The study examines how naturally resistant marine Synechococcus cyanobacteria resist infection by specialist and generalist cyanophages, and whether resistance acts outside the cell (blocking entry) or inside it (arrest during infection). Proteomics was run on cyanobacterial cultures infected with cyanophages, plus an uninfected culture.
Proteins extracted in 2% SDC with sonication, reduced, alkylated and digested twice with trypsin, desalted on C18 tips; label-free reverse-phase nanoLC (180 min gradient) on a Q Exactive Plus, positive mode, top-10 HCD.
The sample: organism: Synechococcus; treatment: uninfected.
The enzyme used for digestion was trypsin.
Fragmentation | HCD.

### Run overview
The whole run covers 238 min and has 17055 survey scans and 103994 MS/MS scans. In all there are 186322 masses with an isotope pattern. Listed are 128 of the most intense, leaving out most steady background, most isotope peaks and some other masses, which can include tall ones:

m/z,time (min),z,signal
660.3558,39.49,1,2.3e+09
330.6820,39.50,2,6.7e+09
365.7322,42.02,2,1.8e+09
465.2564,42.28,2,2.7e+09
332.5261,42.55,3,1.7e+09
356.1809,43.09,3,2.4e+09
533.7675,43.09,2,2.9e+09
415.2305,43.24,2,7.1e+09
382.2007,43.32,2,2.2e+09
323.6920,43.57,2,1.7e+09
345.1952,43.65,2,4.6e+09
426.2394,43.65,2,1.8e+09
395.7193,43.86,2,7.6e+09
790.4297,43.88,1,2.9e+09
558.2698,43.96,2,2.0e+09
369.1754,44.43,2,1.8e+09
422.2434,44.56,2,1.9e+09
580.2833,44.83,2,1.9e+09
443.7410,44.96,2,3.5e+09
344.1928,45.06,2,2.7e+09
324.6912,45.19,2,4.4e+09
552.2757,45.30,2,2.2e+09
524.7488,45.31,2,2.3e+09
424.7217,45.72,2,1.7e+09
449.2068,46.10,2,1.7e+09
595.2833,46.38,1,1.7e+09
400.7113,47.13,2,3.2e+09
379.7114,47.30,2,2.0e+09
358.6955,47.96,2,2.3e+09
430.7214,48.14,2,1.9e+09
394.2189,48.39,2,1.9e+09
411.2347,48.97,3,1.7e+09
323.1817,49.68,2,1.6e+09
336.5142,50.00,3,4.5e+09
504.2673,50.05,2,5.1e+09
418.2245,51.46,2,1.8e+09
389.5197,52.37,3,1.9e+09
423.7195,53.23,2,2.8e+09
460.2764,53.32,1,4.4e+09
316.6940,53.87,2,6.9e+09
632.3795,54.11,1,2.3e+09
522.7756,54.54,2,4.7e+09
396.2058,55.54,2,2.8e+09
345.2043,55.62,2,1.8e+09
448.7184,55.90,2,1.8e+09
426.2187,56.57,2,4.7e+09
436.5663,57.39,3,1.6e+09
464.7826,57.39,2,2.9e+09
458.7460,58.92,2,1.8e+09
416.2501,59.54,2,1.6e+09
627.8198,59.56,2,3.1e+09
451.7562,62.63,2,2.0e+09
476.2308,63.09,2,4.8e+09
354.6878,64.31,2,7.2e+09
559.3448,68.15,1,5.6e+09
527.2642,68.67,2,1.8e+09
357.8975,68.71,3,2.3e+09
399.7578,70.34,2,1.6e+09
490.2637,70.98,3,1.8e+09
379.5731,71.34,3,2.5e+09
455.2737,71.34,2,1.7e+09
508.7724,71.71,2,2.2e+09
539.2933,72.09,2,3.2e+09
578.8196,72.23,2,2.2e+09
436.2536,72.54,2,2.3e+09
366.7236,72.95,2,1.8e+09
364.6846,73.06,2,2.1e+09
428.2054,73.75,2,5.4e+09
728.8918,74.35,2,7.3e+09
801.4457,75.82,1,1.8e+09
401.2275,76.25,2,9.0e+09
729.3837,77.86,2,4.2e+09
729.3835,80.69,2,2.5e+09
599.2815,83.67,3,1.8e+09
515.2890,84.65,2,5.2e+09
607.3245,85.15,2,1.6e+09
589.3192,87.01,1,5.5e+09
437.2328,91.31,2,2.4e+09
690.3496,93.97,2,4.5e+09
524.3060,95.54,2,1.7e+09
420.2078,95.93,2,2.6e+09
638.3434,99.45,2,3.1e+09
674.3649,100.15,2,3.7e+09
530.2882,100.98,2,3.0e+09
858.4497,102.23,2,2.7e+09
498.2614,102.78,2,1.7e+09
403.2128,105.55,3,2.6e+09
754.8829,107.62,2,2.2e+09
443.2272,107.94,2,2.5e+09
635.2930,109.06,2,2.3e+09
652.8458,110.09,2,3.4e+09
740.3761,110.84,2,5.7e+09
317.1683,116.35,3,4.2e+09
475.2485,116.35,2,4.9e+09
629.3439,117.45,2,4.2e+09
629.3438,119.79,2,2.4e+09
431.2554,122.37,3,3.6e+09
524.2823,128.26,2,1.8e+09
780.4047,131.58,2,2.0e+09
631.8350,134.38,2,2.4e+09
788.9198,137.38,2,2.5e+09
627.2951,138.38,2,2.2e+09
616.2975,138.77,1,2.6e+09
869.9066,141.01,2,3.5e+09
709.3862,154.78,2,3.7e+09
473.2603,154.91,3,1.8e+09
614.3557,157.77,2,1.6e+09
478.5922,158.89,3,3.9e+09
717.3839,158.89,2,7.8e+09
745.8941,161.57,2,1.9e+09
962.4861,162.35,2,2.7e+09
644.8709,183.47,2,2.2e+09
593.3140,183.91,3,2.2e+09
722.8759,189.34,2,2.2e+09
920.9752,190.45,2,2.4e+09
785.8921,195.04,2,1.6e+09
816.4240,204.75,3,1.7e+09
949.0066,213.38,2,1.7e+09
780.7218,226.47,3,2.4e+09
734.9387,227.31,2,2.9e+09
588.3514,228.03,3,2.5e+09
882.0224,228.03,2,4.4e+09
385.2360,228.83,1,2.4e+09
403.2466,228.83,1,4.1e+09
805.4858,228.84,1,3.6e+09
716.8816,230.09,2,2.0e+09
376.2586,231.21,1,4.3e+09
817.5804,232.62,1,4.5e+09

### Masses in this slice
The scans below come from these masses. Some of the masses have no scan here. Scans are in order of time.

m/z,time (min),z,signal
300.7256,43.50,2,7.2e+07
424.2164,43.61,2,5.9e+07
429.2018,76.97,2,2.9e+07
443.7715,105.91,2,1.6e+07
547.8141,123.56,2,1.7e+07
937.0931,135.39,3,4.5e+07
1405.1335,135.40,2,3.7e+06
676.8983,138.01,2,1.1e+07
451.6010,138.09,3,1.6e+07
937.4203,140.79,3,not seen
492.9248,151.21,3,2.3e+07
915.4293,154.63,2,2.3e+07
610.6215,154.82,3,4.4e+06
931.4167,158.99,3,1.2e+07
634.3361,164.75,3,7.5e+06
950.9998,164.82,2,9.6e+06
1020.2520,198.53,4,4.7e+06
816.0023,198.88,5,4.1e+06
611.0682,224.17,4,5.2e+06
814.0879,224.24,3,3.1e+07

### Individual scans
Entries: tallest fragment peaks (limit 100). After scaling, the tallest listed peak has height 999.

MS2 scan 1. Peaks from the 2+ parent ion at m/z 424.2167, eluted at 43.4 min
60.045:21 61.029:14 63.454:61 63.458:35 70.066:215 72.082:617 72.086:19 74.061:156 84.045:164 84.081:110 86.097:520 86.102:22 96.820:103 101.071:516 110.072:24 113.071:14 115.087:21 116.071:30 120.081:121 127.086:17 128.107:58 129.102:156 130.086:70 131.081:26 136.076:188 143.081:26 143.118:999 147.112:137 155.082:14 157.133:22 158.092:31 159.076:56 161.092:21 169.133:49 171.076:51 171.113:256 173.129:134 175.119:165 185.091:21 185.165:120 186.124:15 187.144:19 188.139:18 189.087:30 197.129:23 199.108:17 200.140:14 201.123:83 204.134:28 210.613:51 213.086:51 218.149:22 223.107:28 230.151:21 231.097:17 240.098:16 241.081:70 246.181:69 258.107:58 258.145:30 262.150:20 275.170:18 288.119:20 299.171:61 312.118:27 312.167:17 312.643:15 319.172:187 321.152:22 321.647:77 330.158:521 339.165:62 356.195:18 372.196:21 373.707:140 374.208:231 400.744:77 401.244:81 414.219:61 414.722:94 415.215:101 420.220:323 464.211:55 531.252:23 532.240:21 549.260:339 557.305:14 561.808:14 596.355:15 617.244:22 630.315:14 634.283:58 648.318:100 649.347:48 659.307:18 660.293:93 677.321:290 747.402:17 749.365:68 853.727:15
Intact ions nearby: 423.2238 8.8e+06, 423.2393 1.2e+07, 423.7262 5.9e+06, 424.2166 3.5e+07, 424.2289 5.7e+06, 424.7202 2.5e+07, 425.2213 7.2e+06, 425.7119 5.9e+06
Assignments: a2 at 143.118, y6-H2O++ at 330.158, imm(L/I) at 86.097, imm(Q) at 101.071, y5 at 549.260, y4 at 420.220, y6 at 677.321, b2 at 171.113, y3 at 319.172, y1 at 175.119, imm(E-H2O) at 84.045, imm(T) at 74.061, p-H2O++ at 415.215, y6-NH3 at 660.293, y6++ at 339.165, b3 at 299.171, int QE at 258.107, int TG at 159.076, int ET-H2O at 213.086, y4++ at 210.613, y1-NH3 at 158.092, int TG-CO at 131.081, y5-H2O at 531.252, imm(S) at 60.045, y5-NH3 at 532.240, y2 at 262.150, int ETG at 288.119, y6-H2O at 659.307, int ET at 231.097, int QE-H2O at 240.098
Shortlist:
1. GLQETGSR [99%]

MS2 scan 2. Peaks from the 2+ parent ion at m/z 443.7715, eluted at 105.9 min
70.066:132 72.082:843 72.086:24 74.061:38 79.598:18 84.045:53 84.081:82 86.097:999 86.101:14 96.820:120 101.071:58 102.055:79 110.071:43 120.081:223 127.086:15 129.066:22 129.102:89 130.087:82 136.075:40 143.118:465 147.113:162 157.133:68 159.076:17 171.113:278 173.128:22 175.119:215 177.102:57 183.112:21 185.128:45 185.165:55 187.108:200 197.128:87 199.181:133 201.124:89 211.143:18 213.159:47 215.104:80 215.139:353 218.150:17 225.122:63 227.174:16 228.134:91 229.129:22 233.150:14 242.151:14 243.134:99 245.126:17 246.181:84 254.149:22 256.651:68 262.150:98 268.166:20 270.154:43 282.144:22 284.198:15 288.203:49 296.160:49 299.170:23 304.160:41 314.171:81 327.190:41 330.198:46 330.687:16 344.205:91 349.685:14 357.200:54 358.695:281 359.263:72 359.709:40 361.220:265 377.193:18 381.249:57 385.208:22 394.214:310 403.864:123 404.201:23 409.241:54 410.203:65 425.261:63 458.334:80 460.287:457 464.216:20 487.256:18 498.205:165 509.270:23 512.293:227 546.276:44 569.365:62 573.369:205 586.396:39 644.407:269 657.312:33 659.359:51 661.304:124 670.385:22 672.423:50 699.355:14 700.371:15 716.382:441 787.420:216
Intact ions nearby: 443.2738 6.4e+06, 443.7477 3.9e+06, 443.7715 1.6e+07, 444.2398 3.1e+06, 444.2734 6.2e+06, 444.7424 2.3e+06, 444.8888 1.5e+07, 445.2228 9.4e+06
Assignments: imm(L/I) at 86.097, imm(V) at 72.082, y4 at 460.287, a2 at 215.139, y6 at 644.407, y3 at 361.220, y1 at 175.119, y5 at 573.369, b2 at 243.134, y2 at 262.150, b3 at 314.171, a1 at 102.055, b2-H2O at 225.122, b4-H2O at 409.241, imm(E-H2O) at 84.045, b3-H2O at 296.160, y2-NH3 at 245.126, int ALV at 284.198
Shortlist:
1. ELALVVSR [99%]

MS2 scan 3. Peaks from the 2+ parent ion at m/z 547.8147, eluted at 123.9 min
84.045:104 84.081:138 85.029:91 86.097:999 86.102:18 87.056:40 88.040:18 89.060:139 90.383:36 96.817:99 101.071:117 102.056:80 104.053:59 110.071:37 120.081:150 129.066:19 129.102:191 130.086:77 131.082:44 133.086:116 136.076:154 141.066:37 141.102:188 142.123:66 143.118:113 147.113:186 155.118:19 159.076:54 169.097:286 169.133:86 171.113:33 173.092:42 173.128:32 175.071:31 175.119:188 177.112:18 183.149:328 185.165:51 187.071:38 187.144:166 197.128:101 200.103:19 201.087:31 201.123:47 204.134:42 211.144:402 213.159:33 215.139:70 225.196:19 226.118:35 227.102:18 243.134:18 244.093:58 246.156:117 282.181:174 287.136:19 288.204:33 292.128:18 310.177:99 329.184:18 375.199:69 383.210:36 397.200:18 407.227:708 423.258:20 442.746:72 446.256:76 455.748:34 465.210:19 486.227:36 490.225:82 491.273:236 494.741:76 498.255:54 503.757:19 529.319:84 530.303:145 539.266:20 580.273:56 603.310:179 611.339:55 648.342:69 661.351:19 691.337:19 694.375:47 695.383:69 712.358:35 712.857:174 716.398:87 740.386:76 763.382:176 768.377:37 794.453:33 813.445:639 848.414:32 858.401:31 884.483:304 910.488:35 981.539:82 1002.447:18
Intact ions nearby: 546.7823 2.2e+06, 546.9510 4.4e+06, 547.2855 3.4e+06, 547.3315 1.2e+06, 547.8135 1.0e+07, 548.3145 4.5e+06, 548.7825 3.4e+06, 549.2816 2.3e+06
Assignments: imm(L/I) at 86.097, y7++ at 407.227, y7 at 813.445, b2 at 211.144, a2 at 183.149, y8 at 884.483, int PA at 169.097, y9++ at 491.273, int PA-CO at 141.102, y1 at 175.119, y5 at 603.310, b3 at 282.181, y2 at 246.156, imm(E-H2O) at 84.045, y6 at 716.398, y9 at 981.539, y4 at 490.225, imm(E) at 102.056, y8++ at 442.746, y3 at 375.199, int EA-CO at 173.092, int EA at 201.087, imm(D) at 88.040
Shortlist:
1. LPAPILDEAR [99%]

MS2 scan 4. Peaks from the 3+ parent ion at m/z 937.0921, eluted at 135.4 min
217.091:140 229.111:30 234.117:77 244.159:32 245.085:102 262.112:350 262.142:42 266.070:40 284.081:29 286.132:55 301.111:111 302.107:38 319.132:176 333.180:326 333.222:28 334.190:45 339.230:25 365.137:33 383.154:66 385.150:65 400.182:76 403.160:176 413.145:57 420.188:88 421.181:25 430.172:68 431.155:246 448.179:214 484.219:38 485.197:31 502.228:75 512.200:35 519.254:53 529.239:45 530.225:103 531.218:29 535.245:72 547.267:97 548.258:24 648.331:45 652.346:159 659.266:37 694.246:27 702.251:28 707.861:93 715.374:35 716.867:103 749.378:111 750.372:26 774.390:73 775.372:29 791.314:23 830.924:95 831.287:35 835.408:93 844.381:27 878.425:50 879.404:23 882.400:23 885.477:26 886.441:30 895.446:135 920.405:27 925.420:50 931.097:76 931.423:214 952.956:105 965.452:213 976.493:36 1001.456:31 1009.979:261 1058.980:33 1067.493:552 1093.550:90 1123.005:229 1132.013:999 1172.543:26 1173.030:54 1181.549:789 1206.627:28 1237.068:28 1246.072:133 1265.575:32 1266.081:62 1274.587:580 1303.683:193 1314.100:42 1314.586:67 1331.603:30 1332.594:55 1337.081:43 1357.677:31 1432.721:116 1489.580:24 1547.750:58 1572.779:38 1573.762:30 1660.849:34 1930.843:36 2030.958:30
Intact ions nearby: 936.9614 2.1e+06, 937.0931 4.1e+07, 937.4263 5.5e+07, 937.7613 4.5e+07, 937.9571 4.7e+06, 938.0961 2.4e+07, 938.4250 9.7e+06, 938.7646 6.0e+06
Assignments: y20++ at 1132.013, b21++ at 1181.549, y23++ at 1274.587, y19++ at 1067.493, y18++ at 1009.979, b4-NH3 at 431.155, y20-H2O++ at 1123.005, b4 at 448.179, p-NH3+++ at 931.423, y9 at 965.452, y12 at 1303.683, y12++ at 652.346, y16++ at 895.446, y22++ at 1246.072, y13 at 1432.721, y7 at 749.378, int NGE at 301.111, y17++ at 952.956, y13++ at 716.867, b5-NH3 at 530.225, y15++ at 830.924, y13-H2O++ at 707.861, y10 at 1093.550, a4 at 420.188, p-H2O+++ at 931.097, int NGEV at 400.182, y14++ at 774.390, y5 at 535.245, b4-H2O at 430.172, y23-NH3++ at 1266.081, y14 at 1547.750, b21-NH3++ at 1173.030, y8 at 878.425, b5-H2O at 529.239, y6 at 648.331, b6-NH3 at 659.266, y15 at 1660.849, y19-NH3++ at 1058.980, y23-H2O++ at 1265.575, y18-NH3++ at 1001.456, y16-H2O++ at 886.441, y24++ at 1331.603, y11 at 1206.627, y22-H2O++ at 1237.068, b21-H2O++ at 1172.543, b13-NH3 at 1489.580, b7 at 791.314
Shortlist:
1. FNGEVEDNDELDEPIKSETLSDGTR [99%]

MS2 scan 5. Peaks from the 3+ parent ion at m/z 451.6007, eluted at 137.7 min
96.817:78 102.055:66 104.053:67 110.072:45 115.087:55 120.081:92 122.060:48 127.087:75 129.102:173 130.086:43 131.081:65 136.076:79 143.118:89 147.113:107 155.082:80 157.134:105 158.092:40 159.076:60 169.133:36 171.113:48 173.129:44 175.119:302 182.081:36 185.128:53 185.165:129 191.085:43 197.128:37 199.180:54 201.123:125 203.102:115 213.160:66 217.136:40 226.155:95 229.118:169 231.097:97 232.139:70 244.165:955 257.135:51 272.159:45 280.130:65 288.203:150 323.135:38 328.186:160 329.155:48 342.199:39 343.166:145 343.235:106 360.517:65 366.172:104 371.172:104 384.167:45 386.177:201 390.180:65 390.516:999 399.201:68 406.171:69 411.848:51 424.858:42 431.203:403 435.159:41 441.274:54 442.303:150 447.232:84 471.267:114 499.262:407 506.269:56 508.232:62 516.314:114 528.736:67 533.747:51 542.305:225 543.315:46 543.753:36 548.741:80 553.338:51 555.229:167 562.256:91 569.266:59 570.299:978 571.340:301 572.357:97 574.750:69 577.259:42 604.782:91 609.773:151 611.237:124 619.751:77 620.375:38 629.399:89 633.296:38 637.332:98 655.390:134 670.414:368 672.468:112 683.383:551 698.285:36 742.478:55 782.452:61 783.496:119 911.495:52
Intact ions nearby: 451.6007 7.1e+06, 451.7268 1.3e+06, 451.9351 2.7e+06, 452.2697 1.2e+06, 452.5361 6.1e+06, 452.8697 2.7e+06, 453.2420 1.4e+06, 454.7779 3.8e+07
Assignments: b6 at 570.299, y2 at 244.165, b7 at 683.383, b5 at 499.262, y6 at 670.414, y5 at 571.340, a6 at 542.305, b4 at 386.177, y1-H2O at 129.102, int VEV at 328.186, y4 at 442.303, a7 at 655.390, y7 at 783.496, a5 at 471.267, y1 at 147.113, y3 at 343.235, y2-H2O at 226.155, imm(E) at 102.055, b8 at 782.452, int LVEV at 441.274, b9 at 911.495, y5-H2O at 553.338, b3 at 329.155, y1-NH3 at 130.086, b7++ at 342.199
Shortlist:
1. RGDGLALVEVVPK [99%]

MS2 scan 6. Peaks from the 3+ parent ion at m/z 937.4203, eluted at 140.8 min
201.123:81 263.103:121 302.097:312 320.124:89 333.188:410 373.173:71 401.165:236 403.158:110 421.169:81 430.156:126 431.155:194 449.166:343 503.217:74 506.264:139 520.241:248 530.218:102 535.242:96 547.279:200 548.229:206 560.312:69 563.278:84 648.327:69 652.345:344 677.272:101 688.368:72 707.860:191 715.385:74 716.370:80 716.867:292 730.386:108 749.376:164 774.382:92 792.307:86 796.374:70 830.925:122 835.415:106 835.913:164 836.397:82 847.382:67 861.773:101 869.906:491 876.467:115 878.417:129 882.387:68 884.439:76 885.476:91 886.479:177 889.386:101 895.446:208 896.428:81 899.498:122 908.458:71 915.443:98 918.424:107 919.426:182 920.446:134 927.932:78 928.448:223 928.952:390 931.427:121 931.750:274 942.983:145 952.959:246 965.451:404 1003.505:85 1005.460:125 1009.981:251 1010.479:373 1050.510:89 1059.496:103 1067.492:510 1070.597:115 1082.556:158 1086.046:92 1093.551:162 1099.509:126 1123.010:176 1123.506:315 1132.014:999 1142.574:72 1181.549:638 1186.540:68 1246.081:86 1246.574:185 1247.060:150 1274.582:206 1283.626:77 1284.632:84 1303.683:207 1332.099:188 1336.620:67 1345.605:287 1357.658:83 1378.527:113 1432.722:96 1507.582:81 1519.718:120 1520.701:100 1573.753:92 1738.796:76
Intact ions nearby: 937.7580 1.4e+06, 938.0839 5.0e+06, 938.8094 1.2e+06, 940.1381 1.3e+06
Against scan 4, this peptide measures about 0.98 Da heavier. Shared peaks include that scan's y15++, y16++, y17++, y18++, y19++, y20++, y22++ and y23++. Moved by the same mass, divided by the ion's charge: scan 4's b4 to 449.166, b7 to 792.307, y24++ to 1332.099.
Assignments: y20++ at 1132.014, y21++ at 1181.549, y19++ at 1067.492, y3 at 333.188, y9 at 965.451, y18++ 13C at 1010.479, y12++ at 652.345, b4 at 449.166, y20-NH3++ at 1123.506, int N(+0.98)GE at 302.097, y13++ at 716.867, p-NH3+++ at 931.750, y18++ at 1009.981, a5 at 520.241, y17++ at 952.959, int N(+0.98)GEV at 401.165, y16++ at 895.446, y12 at 1303.683, b5 at 548.229, y23++ at 1274.582, y10++ at 547.279, b4-H2O at 431.155, y13-H2O++ at 707.860, y24++ at 1332.099, y22++ 13C at 1246.574, y20-H2O++ at 1123.010, y7 at 749.376, y10 at 1093.551, y8 at 878.417, y15++ at 830.925, p-H2O+++ at 931.427, b2 at 263.103, b12 at 1378.527, b5-H2O at 530.218, b6 at 677.272, y13 at 1432.722, y5 at 535.242, y14++ at 774.382, b3 at 320.124, y22++ at 1246.081, b7 at 792.307, int LS at 201.123, b13 at 1507.582, a4 at 421.169, int LSDG at 373.173, y6 at 648.327
Shortlist:
1. FN(+0.98)GEVEDNDELDEPIKSETLSDGTR [98%]

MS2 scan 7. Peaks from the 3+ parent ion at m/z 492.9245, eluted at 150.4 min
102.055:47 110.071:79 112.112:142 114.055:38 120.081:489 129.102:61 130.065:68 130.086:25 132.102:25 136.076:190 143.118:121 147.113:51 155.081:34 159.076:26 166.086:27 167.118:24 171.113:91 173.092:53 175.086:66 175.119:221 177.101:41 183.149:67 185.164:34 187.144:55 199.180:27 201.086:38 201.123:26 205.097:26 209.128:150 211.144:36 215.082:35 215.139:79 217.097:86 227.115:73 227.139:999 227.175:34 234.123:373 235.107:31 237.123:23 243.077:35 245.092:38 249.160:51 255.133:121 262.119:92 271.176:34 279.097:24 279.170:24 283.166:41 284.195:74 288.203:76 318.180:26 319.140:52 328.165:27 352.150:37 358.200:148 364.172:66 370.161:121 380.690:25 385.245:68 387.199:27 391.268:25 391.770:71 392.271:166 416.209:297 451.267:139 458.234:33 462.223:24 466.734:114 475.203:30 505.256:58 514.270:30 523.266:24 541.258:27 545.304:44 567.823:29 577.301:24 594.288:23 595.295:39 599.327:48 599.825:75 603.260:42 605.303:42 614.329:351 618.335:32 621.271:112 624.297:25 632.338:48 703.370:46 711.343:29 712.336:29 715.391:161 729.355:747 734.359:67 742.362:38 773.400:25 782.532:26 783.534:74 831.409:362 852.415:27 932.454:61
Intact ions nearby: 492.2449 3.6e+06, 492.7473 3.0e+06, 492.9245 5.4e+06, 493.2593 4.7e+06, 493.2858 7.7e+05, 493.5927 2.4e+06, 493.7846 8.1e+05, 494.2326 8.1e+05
Assignments: imm(F) at 120.081, a2 at 234.123, y7 at 831.409, y7++ at 416.209, y8++ at 466.734, y5 at 621.271, b2 at 262.119, imm(H) at 110.071, y11-NH3++ at 599.825, int GLL at 284.195, y2 at 227.115, int GLLT at 385.245, y6 at 734.359, y3 at 364.172, y8 at 932.454, b3 at 319.140, y11-H2O++ at 599.327, imm(E) at 102.055, b5 at 545.304, int PIEQH at 605.303, y5-H2O at 603.260, int PIEQHH at 742.362, b2-NH3 at 245.092, y4-NH3 at 475.203, y9-H2O++ at 514.270, int FGL at 318.180, y9++ at 523.266
Shortlist:
1. NFGLLTPIEQHHA [99%]

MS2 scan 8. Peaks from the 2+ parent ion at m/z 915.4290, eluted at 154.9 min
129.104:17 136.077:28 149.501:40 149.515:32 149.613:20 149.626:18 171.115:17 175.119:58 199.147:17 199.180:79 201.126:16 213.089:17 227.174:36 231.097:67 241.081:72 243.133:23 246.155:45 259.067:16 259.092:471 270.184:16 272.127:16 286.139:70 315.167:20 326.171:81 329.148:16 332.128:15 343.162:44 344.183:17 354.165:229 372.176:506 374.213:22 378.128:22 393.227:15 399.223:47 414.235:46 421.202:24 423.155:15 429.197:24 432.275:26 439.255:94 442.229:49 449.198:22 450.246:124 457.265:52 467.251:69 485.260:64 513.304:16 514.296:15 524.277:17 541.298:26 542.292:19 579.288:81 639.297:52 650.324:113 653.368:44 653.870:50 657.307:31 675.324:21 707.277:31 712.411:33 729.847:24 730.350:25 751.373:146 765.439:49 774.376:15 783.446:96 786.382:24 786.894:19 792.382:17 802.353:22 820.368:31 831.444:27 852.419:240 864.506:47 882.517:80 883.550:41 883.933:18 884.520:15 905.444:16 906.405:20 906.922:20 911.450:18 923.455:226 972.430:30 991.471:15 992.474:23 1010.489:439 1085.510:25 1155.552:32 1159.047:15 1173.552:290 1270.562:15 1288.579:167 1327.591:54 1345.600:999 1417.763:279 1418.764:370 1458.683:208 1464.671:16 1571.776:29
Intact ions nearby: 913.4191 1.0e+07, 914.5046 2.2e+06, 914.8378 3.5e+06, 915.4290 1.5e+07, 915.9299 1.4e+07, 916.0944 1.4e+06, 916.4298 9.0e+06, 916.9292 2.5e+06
Assignments: y13 at 1345.600, b3 at 372.176, b2 at 259.092, y10 at 1010.489, y11 at 1173.552, y8 at 852.419, b3-H2O at 354.165, y9 at 923.455, y14 at 1458.683, y12 at 1288.579, y7 at 751.373, y4 at 450.246, y6 at 650.324, y5 at 579.288, int LI-CO at 199.180, b2-H2O at 241.081, int IGD at 286.139, b4-H2O at 467.251, a2 at 231.097, b4 at 485.260, y1 at 175.119, y13-H2O at 1327.591, a4 at 457.265, b6-H2O at 639.297, int LIGD at 399.223, y2 at 246.155, int LI at 227.174, b6 at 657.307, b7 at 820.368, y15 at 1571.776, imm(Y) at 136.077, y14++ 13C at 730.350, y14++ at 729.847, y15++ at 786.382, y10-H2O at 992.474, int EL at 243.133, b7-H2O at 802.353, p-NH3++ at 906.922, a3 at 344.183, y9-H2O at 905.444, y12-H2O at 1270.562, y3 at 393.227
Shortlist:
1. EELIGDYSATTAEGFAR [99%]

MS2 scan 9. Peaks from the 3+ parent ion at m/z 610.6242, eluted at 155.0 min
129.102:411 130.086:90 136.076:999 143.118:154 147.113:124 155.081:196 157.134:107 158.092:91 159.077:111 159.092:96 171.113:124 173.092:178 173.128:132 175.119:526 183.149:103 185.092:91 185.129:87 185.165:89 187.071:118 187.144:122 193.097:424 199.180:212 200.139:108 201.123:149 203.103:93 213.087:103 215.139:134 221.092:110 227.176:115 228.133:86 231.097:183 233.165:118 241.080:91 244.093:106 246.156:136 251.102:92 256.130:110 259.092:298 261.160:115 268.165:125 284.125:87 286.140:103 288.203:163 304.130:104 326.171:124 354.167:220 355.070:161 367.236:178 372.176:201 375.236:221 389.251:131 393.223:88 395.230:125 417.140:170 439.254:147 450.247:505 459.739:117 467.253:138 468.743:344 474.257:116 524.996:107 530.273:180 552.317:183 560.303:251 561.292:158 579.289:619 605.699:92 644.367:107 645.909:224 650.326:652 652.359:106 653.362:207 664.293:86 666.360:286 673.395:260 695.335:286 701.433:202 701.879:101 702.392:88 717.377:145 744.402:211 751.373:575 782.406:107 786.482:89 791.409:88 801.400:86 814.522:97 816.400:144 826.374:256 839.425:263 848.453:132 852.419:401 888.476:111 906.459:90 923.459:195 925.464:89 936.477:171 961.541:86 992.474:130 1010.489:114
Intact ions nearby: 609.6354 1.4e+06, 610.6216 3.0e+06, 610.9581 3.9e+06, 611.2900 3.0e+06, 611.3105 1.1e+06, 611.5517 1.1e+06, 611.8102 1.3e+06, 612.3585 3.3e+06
Same neutral mass as scan 8, in a different charge state and at about the same time. Recurring here: scan 8's y3, y4, y5, y6, y7, y8, y9 and y10.
Assignments: imm(Y) at 136.076, y6 at 650.326, y5 at 579.289, y7 at 751.373, y1 at 175.119, y4 at 450.247, y8 at 852.419, b2 at 259.092, b3-H2O at 354.167, b3 at 372.176, y9 at 923.459, a2 at 231.097, b4-H2O at 467.253, y2 at 246.156, y10-H2O at 992.474, y10 at 1010.489, int IGD at 286.140, b2-H2O at 241.080, y1-NH3 at 158.092, y3 at 393.223, y13-H2O++ at 664.293
Shortlist:
1. EELIGDYSATTAEGFAR [99%]

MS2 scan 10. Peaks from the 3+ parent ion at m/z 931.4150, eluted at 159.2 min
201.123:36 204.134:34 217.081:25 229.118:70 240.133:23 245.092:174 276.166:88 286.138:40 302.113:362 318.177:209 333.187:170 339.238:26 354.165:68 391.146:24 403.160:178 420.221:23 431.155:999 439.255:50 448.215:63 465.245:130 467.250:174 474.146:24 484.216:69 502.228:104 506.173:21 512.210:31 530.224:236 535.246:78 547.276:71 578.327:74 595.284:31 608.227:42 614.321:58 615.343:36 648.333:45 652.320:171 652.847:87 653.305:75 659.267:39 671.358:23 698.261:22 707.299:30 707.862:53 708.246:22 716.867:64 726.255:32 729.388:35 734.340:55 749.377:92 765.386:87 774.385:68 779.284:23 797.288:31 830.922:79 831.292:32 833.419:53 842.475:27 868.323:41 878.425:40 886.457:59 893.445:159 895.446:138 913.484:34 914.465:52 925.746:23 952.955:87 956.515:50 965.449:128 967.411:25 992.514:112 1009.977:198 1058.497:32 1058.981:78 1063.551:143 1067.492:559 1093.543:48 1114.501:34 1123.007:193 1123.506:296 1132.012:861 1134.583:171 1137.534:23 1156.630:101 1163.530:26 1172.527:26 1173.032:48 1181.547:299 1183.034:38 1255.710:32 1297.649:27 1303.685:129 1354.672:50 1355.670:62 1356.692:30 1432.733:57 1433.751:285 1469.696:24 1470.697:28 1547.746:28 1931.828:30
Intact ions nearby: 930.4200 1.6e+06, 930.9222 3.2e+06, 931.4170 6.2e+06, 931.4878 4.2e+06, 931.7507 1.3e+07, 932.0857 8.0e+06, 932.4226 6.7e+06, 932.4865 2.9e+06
Against scan 4, the neutral mass is about 17.03 Da lighter. Shared peaks include scan 4's y14, y14++, y15++, y16++, y17++, y18++, y19++ and y20++. Moved by the same mass: that scan's b4 to 431.155.
Assignments: b4 at 431.155, y20++ at 1132.012, y19++ at 1067.492, b3 at 302.113, y21++ at 1181.547, y20-NH3++ at 1123.506, b5 at 530.224, y18++ at 1009.977, y20-H2O++ at 1123.007, a4 at 403.160, b2 at 245.092, y3 at 333.187, y16++ at 895.446, y12 at 1303.685, y9 at 965.449, a5 at 502.228, y7 at 749.377, y2 at 276.166, y17++ at 952.955, y15++ at 830.922, y19-NH3++ at 1058.981, y5 at 535.246, y10++ at 547.276, int EV at 229.118, y14++ at 774.385, y13++ at 716.867, y4 at 448.215, y13 at 1432.733, y13-H2O++ at 707.862, y10 at 1093.543, y6 at 648.333, y8 at 878.425, int GEV at 286.138, b6 at 659.267, int LS at 201.123, b5-H2O at 512.210, y14 at 1547.746, int PIK at 339.238, int SE at 217.081, int EDND at 474.146, p-NH3+++ at 925.746
Shortlist:
1. FN(-17.03)GEVEDNDELDEPIKSETLSDGTR [75%]

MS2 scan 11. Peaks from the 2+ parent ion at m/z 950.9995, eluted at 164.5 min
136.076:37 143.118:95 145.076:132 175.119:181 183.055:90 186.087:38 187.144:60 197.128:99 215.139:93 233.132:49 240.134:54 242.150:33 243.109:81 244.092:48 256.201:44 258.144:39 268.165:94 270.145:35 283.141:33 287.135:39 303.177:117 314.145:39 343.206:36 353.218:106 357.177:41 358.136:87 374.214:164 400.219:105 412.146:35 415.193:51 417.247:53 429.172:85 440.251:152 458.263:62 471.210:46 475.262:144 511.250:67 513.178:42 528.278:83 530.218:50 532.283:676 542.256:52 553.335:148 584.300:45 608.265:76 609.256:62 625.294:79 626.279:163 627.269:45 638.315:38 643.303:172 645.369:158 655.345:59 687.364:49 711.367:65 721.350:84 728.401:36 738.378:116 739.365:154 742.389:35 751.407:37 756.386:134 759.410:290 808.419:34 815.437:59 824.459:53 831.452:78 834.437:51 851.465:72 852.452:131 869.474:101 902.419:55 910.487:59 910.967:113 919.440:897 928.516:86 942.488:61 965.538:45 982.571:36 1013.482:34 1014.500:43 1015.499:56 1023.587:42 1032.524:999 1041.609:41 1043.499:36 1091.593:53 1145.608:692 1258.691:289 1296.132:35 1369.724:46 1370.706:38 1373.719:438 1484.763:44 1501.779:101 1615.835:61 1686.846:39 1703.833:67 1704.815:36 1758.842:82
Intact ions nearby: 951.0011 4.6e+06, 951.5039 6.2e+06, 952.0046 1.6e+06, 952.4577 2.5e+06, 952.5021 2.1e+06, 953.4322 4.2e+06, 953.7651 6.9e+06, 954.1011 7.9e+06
Assignments: y9 at 1032.524, y8 at 919.440, y10 at 1145.608, y5 at 532.283, y12 at 1373.719, y7 at 759.410, y11 at 1258.691, y1 at 175.119, b6 at 643.303, y3 at 374.214, b6-NH3 at 626.279, y6 at 645.369, b7-NH3 at 739.365, y4 at 475.262, b7 at 756.386, b8-NH3 at 852.452, y2 at 303.177, b7-H2O at 738.378, b4 at 400.219, b8 at 869.474, y13 at 1501.779, b2-H2O at 197.128, b3-H2O at 268.165, b2 at 215.139, int NQD at 358.136, int ANQD at 429.172, b5 at 528.278, int NQ at 243.109, b6-H2O at 625.294, b8-H2O at 851.465, b5-NH3 at 511.250, y14 at 1615.835, p-NH3++ at 942.488, a2 at 187.144, y9-NH3 at 1015.499, y8-NH3 at 902.419, int TANQ at 415.193, y12++ at 687.364, int QD at 244.092, b12 at 1369.724, b9-NH3 at 965.538, y13-NH3 at 1484.763, int QDL at 357.177, y15 at 1686.846, int ANQ at 314.145, int TAN at 287.135, int AN at 186.087, y7-NH3 at 742.389, y14++ at 808.419
Shortlist:
1. LTANQDLLLC(+57.02)NIGTAQR [99%]

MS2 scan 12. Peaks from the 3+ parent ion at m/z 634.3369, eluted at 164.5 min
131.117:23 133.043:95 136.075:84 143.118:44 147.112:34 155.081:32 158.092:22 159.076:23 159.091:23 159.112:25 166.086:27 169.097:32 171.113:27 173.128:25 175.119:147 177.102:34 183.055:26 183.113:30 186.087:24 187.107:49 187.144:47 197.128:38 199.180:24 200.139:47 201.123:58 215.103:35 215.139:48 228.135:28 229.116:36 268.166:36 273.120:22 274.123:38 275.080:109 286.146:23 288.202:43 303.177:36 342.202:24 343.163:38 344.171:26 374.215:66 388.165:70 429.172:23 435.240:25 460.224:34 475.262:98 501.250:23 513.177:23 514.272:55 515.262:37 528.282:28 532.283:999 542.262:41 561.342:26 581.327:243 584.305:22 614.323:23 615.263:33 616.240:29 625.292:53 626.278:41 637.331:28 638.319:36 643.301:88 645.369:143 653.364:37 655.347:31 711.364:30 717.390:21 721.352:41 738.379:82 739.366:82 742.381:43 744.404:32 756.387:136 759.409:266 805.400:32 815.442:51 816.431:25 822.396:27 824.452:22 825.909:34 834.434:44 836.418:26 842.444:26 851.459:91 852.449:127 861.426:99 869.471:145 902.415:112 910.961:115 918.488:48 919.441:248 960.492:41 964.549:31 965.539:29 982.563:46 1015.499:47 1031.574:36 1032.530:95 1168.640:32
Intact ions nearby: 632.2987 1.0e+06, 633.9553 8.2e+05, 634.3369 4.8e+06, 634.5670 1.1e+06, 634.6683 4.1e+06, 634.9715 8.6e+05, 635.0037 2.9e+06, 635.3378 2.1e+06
Same neutral mass as scan 11, in a different charge state and at about the same time. Shared peaks include that scan's y2, y3, y4, y5, y6, y7, y8 and y9.
Assignments: y5 at 532.283, y7 at 759.409, y8 at 919.441, y1 at 175.119, b8 at 869.471, y6 at 645.369, b7 at 756.387, b8-NH3 at 852.449, y8-NH3 at 902.415, int C(+57.02)N at 275.080, y4 at 475.262, imm(C(cam)) at 133.043, y9 at 1032.530, b8-H2O at 851.459, b6 at 643.301, b7-NH3 at 739.366, b7-H2O at 738.379, int LC(+57.02)N at 388.165, y3 at 374.215, int DL-CO at 201.123, y5-H2O at 514.272, b6-H2O at 625.292, b2 at 215.139, y9-NH3 at 1015.499, a2 at 187.144, int NI-CO at 200.139, b9 at 982.563, int IG-CO at 143.118, y7-NH3 at 742.381, b6-NH3 at 626.278, b2-H2O at 197.128, int LC(+57.02) at 274.123, y5-NH3 at 515.262, int DL at 229.116, b3-H2O at 268.166, y2 at 303.177, y8++ at 460.224, b9-H2O at 964.549, int NI at 228.135, b5 at 528.282, int IG at 171.113, int AN at 186.087, int DLL at 342.202, int LLC(+57.02)N at 501.250, int ANQD at 429.172, int GT at 159.076, y1-NH3 at 158.092
Shortlist:
1. LTANQDLLLC(+57.02)NIGTAQR [99%]

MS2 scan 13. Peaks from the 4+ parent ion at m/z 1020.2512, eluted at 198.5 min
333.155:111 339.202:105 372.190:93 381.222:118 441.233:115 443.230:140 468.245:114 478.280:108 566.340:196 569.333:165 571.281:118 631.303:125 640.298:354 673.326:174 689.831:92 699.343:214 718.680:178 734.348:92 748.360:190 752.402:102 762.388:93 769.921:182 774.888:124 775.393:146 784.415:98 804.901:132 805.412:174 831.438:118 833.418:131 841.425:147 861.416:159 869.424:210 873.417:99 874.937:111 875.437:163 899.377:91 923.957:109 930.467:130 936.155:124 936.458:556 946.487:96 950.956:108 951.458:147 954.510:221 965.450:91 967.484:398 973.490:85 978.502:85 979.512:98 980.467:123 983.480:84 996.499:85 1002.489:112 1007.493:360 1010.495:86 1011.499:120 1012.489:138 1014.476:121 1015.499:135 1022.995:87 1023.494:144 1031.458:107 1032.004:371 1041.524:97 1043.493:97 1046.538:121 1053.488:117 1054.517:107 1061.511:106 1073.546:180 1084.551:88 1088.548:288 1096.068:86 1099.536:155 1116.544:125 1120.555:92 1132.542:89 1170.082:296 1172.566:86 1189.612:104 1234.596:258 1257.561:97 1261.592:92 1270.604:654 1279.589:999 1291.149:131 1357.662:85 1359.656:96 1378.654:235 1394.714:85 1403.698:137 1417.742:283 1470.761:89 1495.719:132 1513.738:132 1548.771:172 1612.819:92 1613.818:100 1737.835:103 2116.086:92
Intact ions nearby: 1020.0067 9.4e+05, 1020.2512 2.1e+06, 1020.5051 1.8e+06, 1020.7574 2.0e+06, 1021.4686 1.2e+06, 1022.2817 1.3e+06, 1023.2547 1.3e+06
Assignments: y12 at 1279.589, b12 at 1270.604, y19++ at 967.484, y20++ at 1032.004, b18++ at 1007.493, y12++ at 640.298, y22++ at 1170.082, y21++ at 1088.548, y23++ at 1234.596, y13 at 1378.654, b8 at 954.510, b16++ at 869.424, y5 at 566.340, b14++ at 748.360, y15 at 1548.771, y17++ 13C at 875.437, b7 at 841.425, b17++ 13C at 951.458, y15++ 13C at 775.393, y20-NH3++ at 1023.494, y29+++ at 1012.489, y26++ at 1403.698, p-NH3++++ at 1015.499, b14 at 1495.719, b15++ at 804.901, y24++ at 1291.149, y18-NH3++ at 930.467, y12-H2O++ at 631.303, y15++ at 774.888, y3 at 381.222, y16++ at 831.438, y10 at 1053.488, int PQLE at 468.245, y17++ at 874.937, b17++ at 950.956, b4 at 478.280, int PQL at 339.202, b16 at 1737.835, y7 at 752.402, b9 at 1041.524, int AN(+0.98)GK at 372.190, y13++ at 689.831, y12-H2O at 1261.592, y20-H2O++ at 1022.995
Shortlist:
1. VQHITFDLSGGDPQLEYIEGQSIGIVPEGEDAN(+0.98)GKPHK picked at isotope +2 [90%]

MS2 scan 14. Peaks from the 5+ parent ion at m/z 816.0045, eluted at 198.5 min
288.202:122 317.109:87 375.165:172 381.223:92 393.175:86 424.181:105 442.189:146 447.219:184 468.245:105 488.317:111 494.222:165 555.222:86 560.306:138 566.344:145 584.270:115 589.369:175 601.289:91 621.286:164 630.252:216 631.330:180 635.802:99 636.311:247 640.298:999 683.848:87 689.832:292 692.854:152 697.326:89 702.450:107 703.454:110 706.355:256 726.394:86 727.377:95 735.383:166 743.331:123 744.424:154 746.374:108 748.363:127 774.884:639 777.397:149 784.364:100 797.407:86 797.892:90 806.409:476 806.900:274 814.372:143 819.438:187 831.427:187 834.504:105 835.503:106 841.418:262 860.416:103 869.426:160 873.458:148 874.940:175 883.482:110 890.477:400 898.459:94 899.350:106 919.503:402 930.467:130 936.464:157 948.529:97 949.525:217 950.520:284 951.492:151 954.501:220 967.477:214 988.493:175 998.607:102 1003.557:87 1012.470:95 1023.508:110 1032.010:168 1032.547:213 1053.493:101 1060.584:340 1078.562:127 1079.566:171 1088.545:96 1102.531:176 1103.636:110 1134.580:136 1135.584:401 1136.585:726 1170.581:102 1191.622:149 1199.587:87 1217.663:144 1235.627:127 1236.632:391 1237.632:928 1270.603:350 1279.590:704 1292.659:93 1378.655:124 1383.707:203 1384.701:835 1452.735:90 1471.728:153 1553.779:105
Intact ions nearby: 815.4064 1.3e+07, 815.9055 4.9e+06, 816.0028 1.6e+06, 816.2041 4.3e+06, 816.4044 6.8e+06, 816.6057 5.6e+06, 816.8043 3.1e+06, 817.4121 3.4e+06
Assignments: y12++ at 640.298, y12 at 1279.590, y15++ at 774.884, b12 at 1270.603, y13++ at 689.832, b7 at 841.418, b8 at 954.501, y19++ at 967.477, y16++ at 831.427, y17++ at 874.940, y20++ at 1032.010, y7-NH3 at 735.383, b16++ at 869.426, y5 at 566.344, b14++ at 748.363, y13 at 1378.655, y14++ at 746.374, int PQLE at 468.245, b16-H2O++ at 860.416, y10 at 1053.493, b12++ at 635.802, y21++ at 1088.545, y3 at 381.223, int SGGD at 317.109, b6 at 726.394
Shortlist:
1. VQHITFDLSGGDPQLEYIEGQSIGIVPEGEDAN(+0.98)GKPHK [85%]

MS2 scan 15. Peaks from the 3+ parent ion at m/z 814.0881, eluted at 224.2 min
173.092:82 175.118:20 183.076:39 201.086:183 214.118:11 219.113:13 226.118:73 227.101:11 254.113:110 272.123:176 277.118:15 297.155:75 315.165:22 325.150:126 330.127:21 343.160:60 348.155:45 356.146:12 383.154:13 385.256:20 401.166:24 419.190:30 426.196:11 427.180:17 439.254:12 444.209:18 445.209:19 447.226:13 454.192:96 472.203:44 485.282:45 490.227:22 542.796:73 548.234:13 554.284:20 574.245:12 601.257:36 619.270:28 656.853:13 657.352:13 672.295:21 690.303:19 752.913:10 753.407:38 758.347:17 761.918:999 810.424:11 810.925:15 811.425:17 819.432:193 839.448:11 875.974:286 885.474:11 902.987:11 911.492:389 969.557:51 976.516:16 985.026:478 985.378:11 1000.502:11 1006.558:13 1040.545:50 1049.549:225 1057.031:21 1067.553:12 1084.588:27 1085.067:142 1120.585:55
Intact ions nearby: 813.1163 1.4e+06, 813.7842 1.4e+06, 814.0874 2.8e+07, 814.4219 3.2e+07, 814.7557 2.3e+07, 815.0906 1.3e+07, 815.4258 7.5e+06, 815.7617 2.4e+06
Assignments: y13++ at 761.918, y17++ at 985.026, y16++ at 911.492, y15++ at 875.974, y18++ at 1049.549, y14++ at 819.432, b2 at 201.086, b3 at 272.123, y19++ at 1085.067, b4-H2O at 325.150, b3-H2O at 254.113, b5-H2O at 454.192, a2 at 173.092, y9++ at 542.796, b4 at 343.160, y20++ at 1120.585, y8 at 969.557, y18-H2O++ at 1040.545, y8++ at 485.282, int AEF at 348.155, b5 at 472.203, b2-H2O at 183.076, y13-NH3++ at 753.407, b6-H2O at 601.257, int AAEF at 419.190, b6 at 619.270, y9 at 1084.588, a4 at 315.165, b7-H2O at 672.295, int PLLDD at 554.284, y1 at 175.118, y3 at 385.256, b7 at 690.303, a5 at 444.209, y14-NH3++ 13C at 811.425, y17-NH3++ at 976.516, y14-NH3++ at 810.925, int EF at 277.118, int FALD at 447.226, y11++ 13C at 657.352, int FA at 219.113, y11++ at 656.853, int LDPL at 439.254, y9-NH3 at 1067.553, y16-NH3++ at 902.987, y7-NH3 at 839.448, y14-H2O++ at 810.424, int AAA at 214.118, y13-H2O++ at 752.913
Shortlist:
1. EAAAEFALDPLLDDLSNNRPLR [99%]

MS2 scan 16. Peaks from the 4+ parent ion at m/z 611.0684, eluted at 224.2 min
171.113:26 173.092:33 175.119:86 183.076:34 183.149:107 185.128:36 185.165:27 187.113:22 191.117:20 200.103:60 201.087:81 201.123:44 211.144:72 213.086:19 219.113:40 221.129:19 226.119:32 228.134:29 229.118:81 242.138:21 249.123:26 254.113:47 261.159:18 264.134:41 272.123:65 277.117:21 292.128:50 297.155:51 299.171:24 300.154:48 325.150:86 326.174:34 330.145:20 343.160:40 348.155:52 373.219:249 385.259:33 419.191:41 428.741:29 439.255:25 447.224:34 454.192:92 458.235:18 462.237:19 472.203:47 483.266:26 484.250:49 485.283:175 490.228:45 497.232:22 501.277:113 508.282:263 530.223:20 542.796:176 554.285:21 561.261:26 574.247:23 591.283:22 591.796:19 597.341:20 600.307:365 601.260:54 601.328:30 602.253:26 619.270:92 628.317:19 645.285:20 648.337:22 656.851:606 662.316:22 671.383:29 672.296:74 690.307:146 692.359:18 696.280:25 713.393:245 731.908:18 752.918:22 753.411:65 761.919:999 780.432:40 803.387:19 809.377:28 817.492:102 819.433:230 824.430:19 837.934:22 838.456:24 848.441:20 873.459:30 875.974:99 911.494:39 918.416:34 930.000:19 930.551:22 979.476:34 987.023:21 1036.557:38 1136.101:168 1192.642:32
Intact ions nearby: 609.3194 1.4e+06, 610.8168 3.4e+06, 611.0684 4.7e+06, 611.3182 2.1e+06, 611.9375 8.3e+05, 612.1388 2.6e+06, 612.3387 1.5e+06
Assignments: y13++ at 761.919, y11++ at 656.851, y10++ at 600.307, y13+++ at 508.282, y12++ at 713.393, y14++ at 819.433, y9++ at 542.796, y8++ at 485.283, b7 at 690.307, int PL-CO at 183.149, y15++ at 875.974, b6 at 619.270, b5-H2O at 454.192, b4-H2O at 325.150, y1 at 175.119, int LD at 229.118, b2 at 201.087, b7-H2O at 672.296, int PL at 211.144, y13-NH3++ at 753.411, b3 at 272.123, b6-H2O at 601.260, int AEF at 348.155, int ALD at 300.154, b5 at 472.203, b3-H2O at 254.113, int LS at 201.123, int AAEF at 419.191, b4 at 343.160, int FA at 219.113, y16++ at 911.494, int AL at 185.128, b2-H2O at 183.076, int FALD at 447.224, b9 at 918.416, a2 at 173.092, y3 at 385.259, y7++ at 428.741, int EF-CO at 249.123, int LDPL at 439.255, y7-H2O at 838.456, y13-H2O++ at 752.918, y11-NH3++ at 648.337, a7 at 662.316, int EF at 277.117, int PLLDD at 554.285, int FA-CO at 191.117, int AEF-H2O at 330.145, b8 at 803.387, y10-NH3++ at 591.796, int DP at 213.086
Shortlist:
1. EAAAEFALDPLLDDLSNNRPLR picked at isotope +1 [99%]

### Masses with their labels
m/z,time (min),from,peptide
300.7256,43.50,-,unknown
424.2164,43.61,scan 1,GLQETGSR
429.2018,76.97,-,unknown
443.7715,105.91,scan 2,ELALVVSR
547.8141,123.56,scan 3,LPAPILDEAR
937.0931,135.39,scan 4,FNGEVEDNDELDEPIKSETLSDGTR
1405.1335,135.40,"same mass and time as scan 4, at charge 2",FNGEVEDNDELDEPIKSETLSDGTR
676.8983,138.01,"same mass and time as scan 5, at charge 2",RGDGLALVEVVPK
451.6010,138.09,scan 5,RGDGLALVEVVPK
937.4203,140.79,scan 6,FN(+0.98)GEVEDNDELDEPIKSETLSDGTR
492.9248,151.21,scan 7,NFGLLTPIEQHHA
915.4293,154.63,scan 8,EELIGDYSATTAEGFAR
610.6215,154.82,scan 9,EELIGDYSATTAEGFAR
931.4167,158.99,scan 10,FN(-17.03)GEVEDNDELDEPIKSETLSDGTR (uncertain)
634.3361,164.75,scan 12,LTANQDLLLC(+57.02)NIGTAQR
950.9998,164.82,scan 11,LTANQDLLLC(+57.02)NIGTAQR
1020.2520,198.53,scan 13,VQHITFDLSGGDPQLEYIEGQSIGIVPEGEDAN(+0.98)GKPHK picked at isotope +2
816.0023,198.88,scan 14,VQHITFDLSGGDPQLEYIEGQSIGIVPEGEDAN(+0.98)GKPHK
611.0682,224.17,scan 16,EAAAEFALDPLLDDLSNNRPLR picked at isotope +1
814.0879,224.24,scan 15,EAAAEFALDPLLDDLSNNRPLR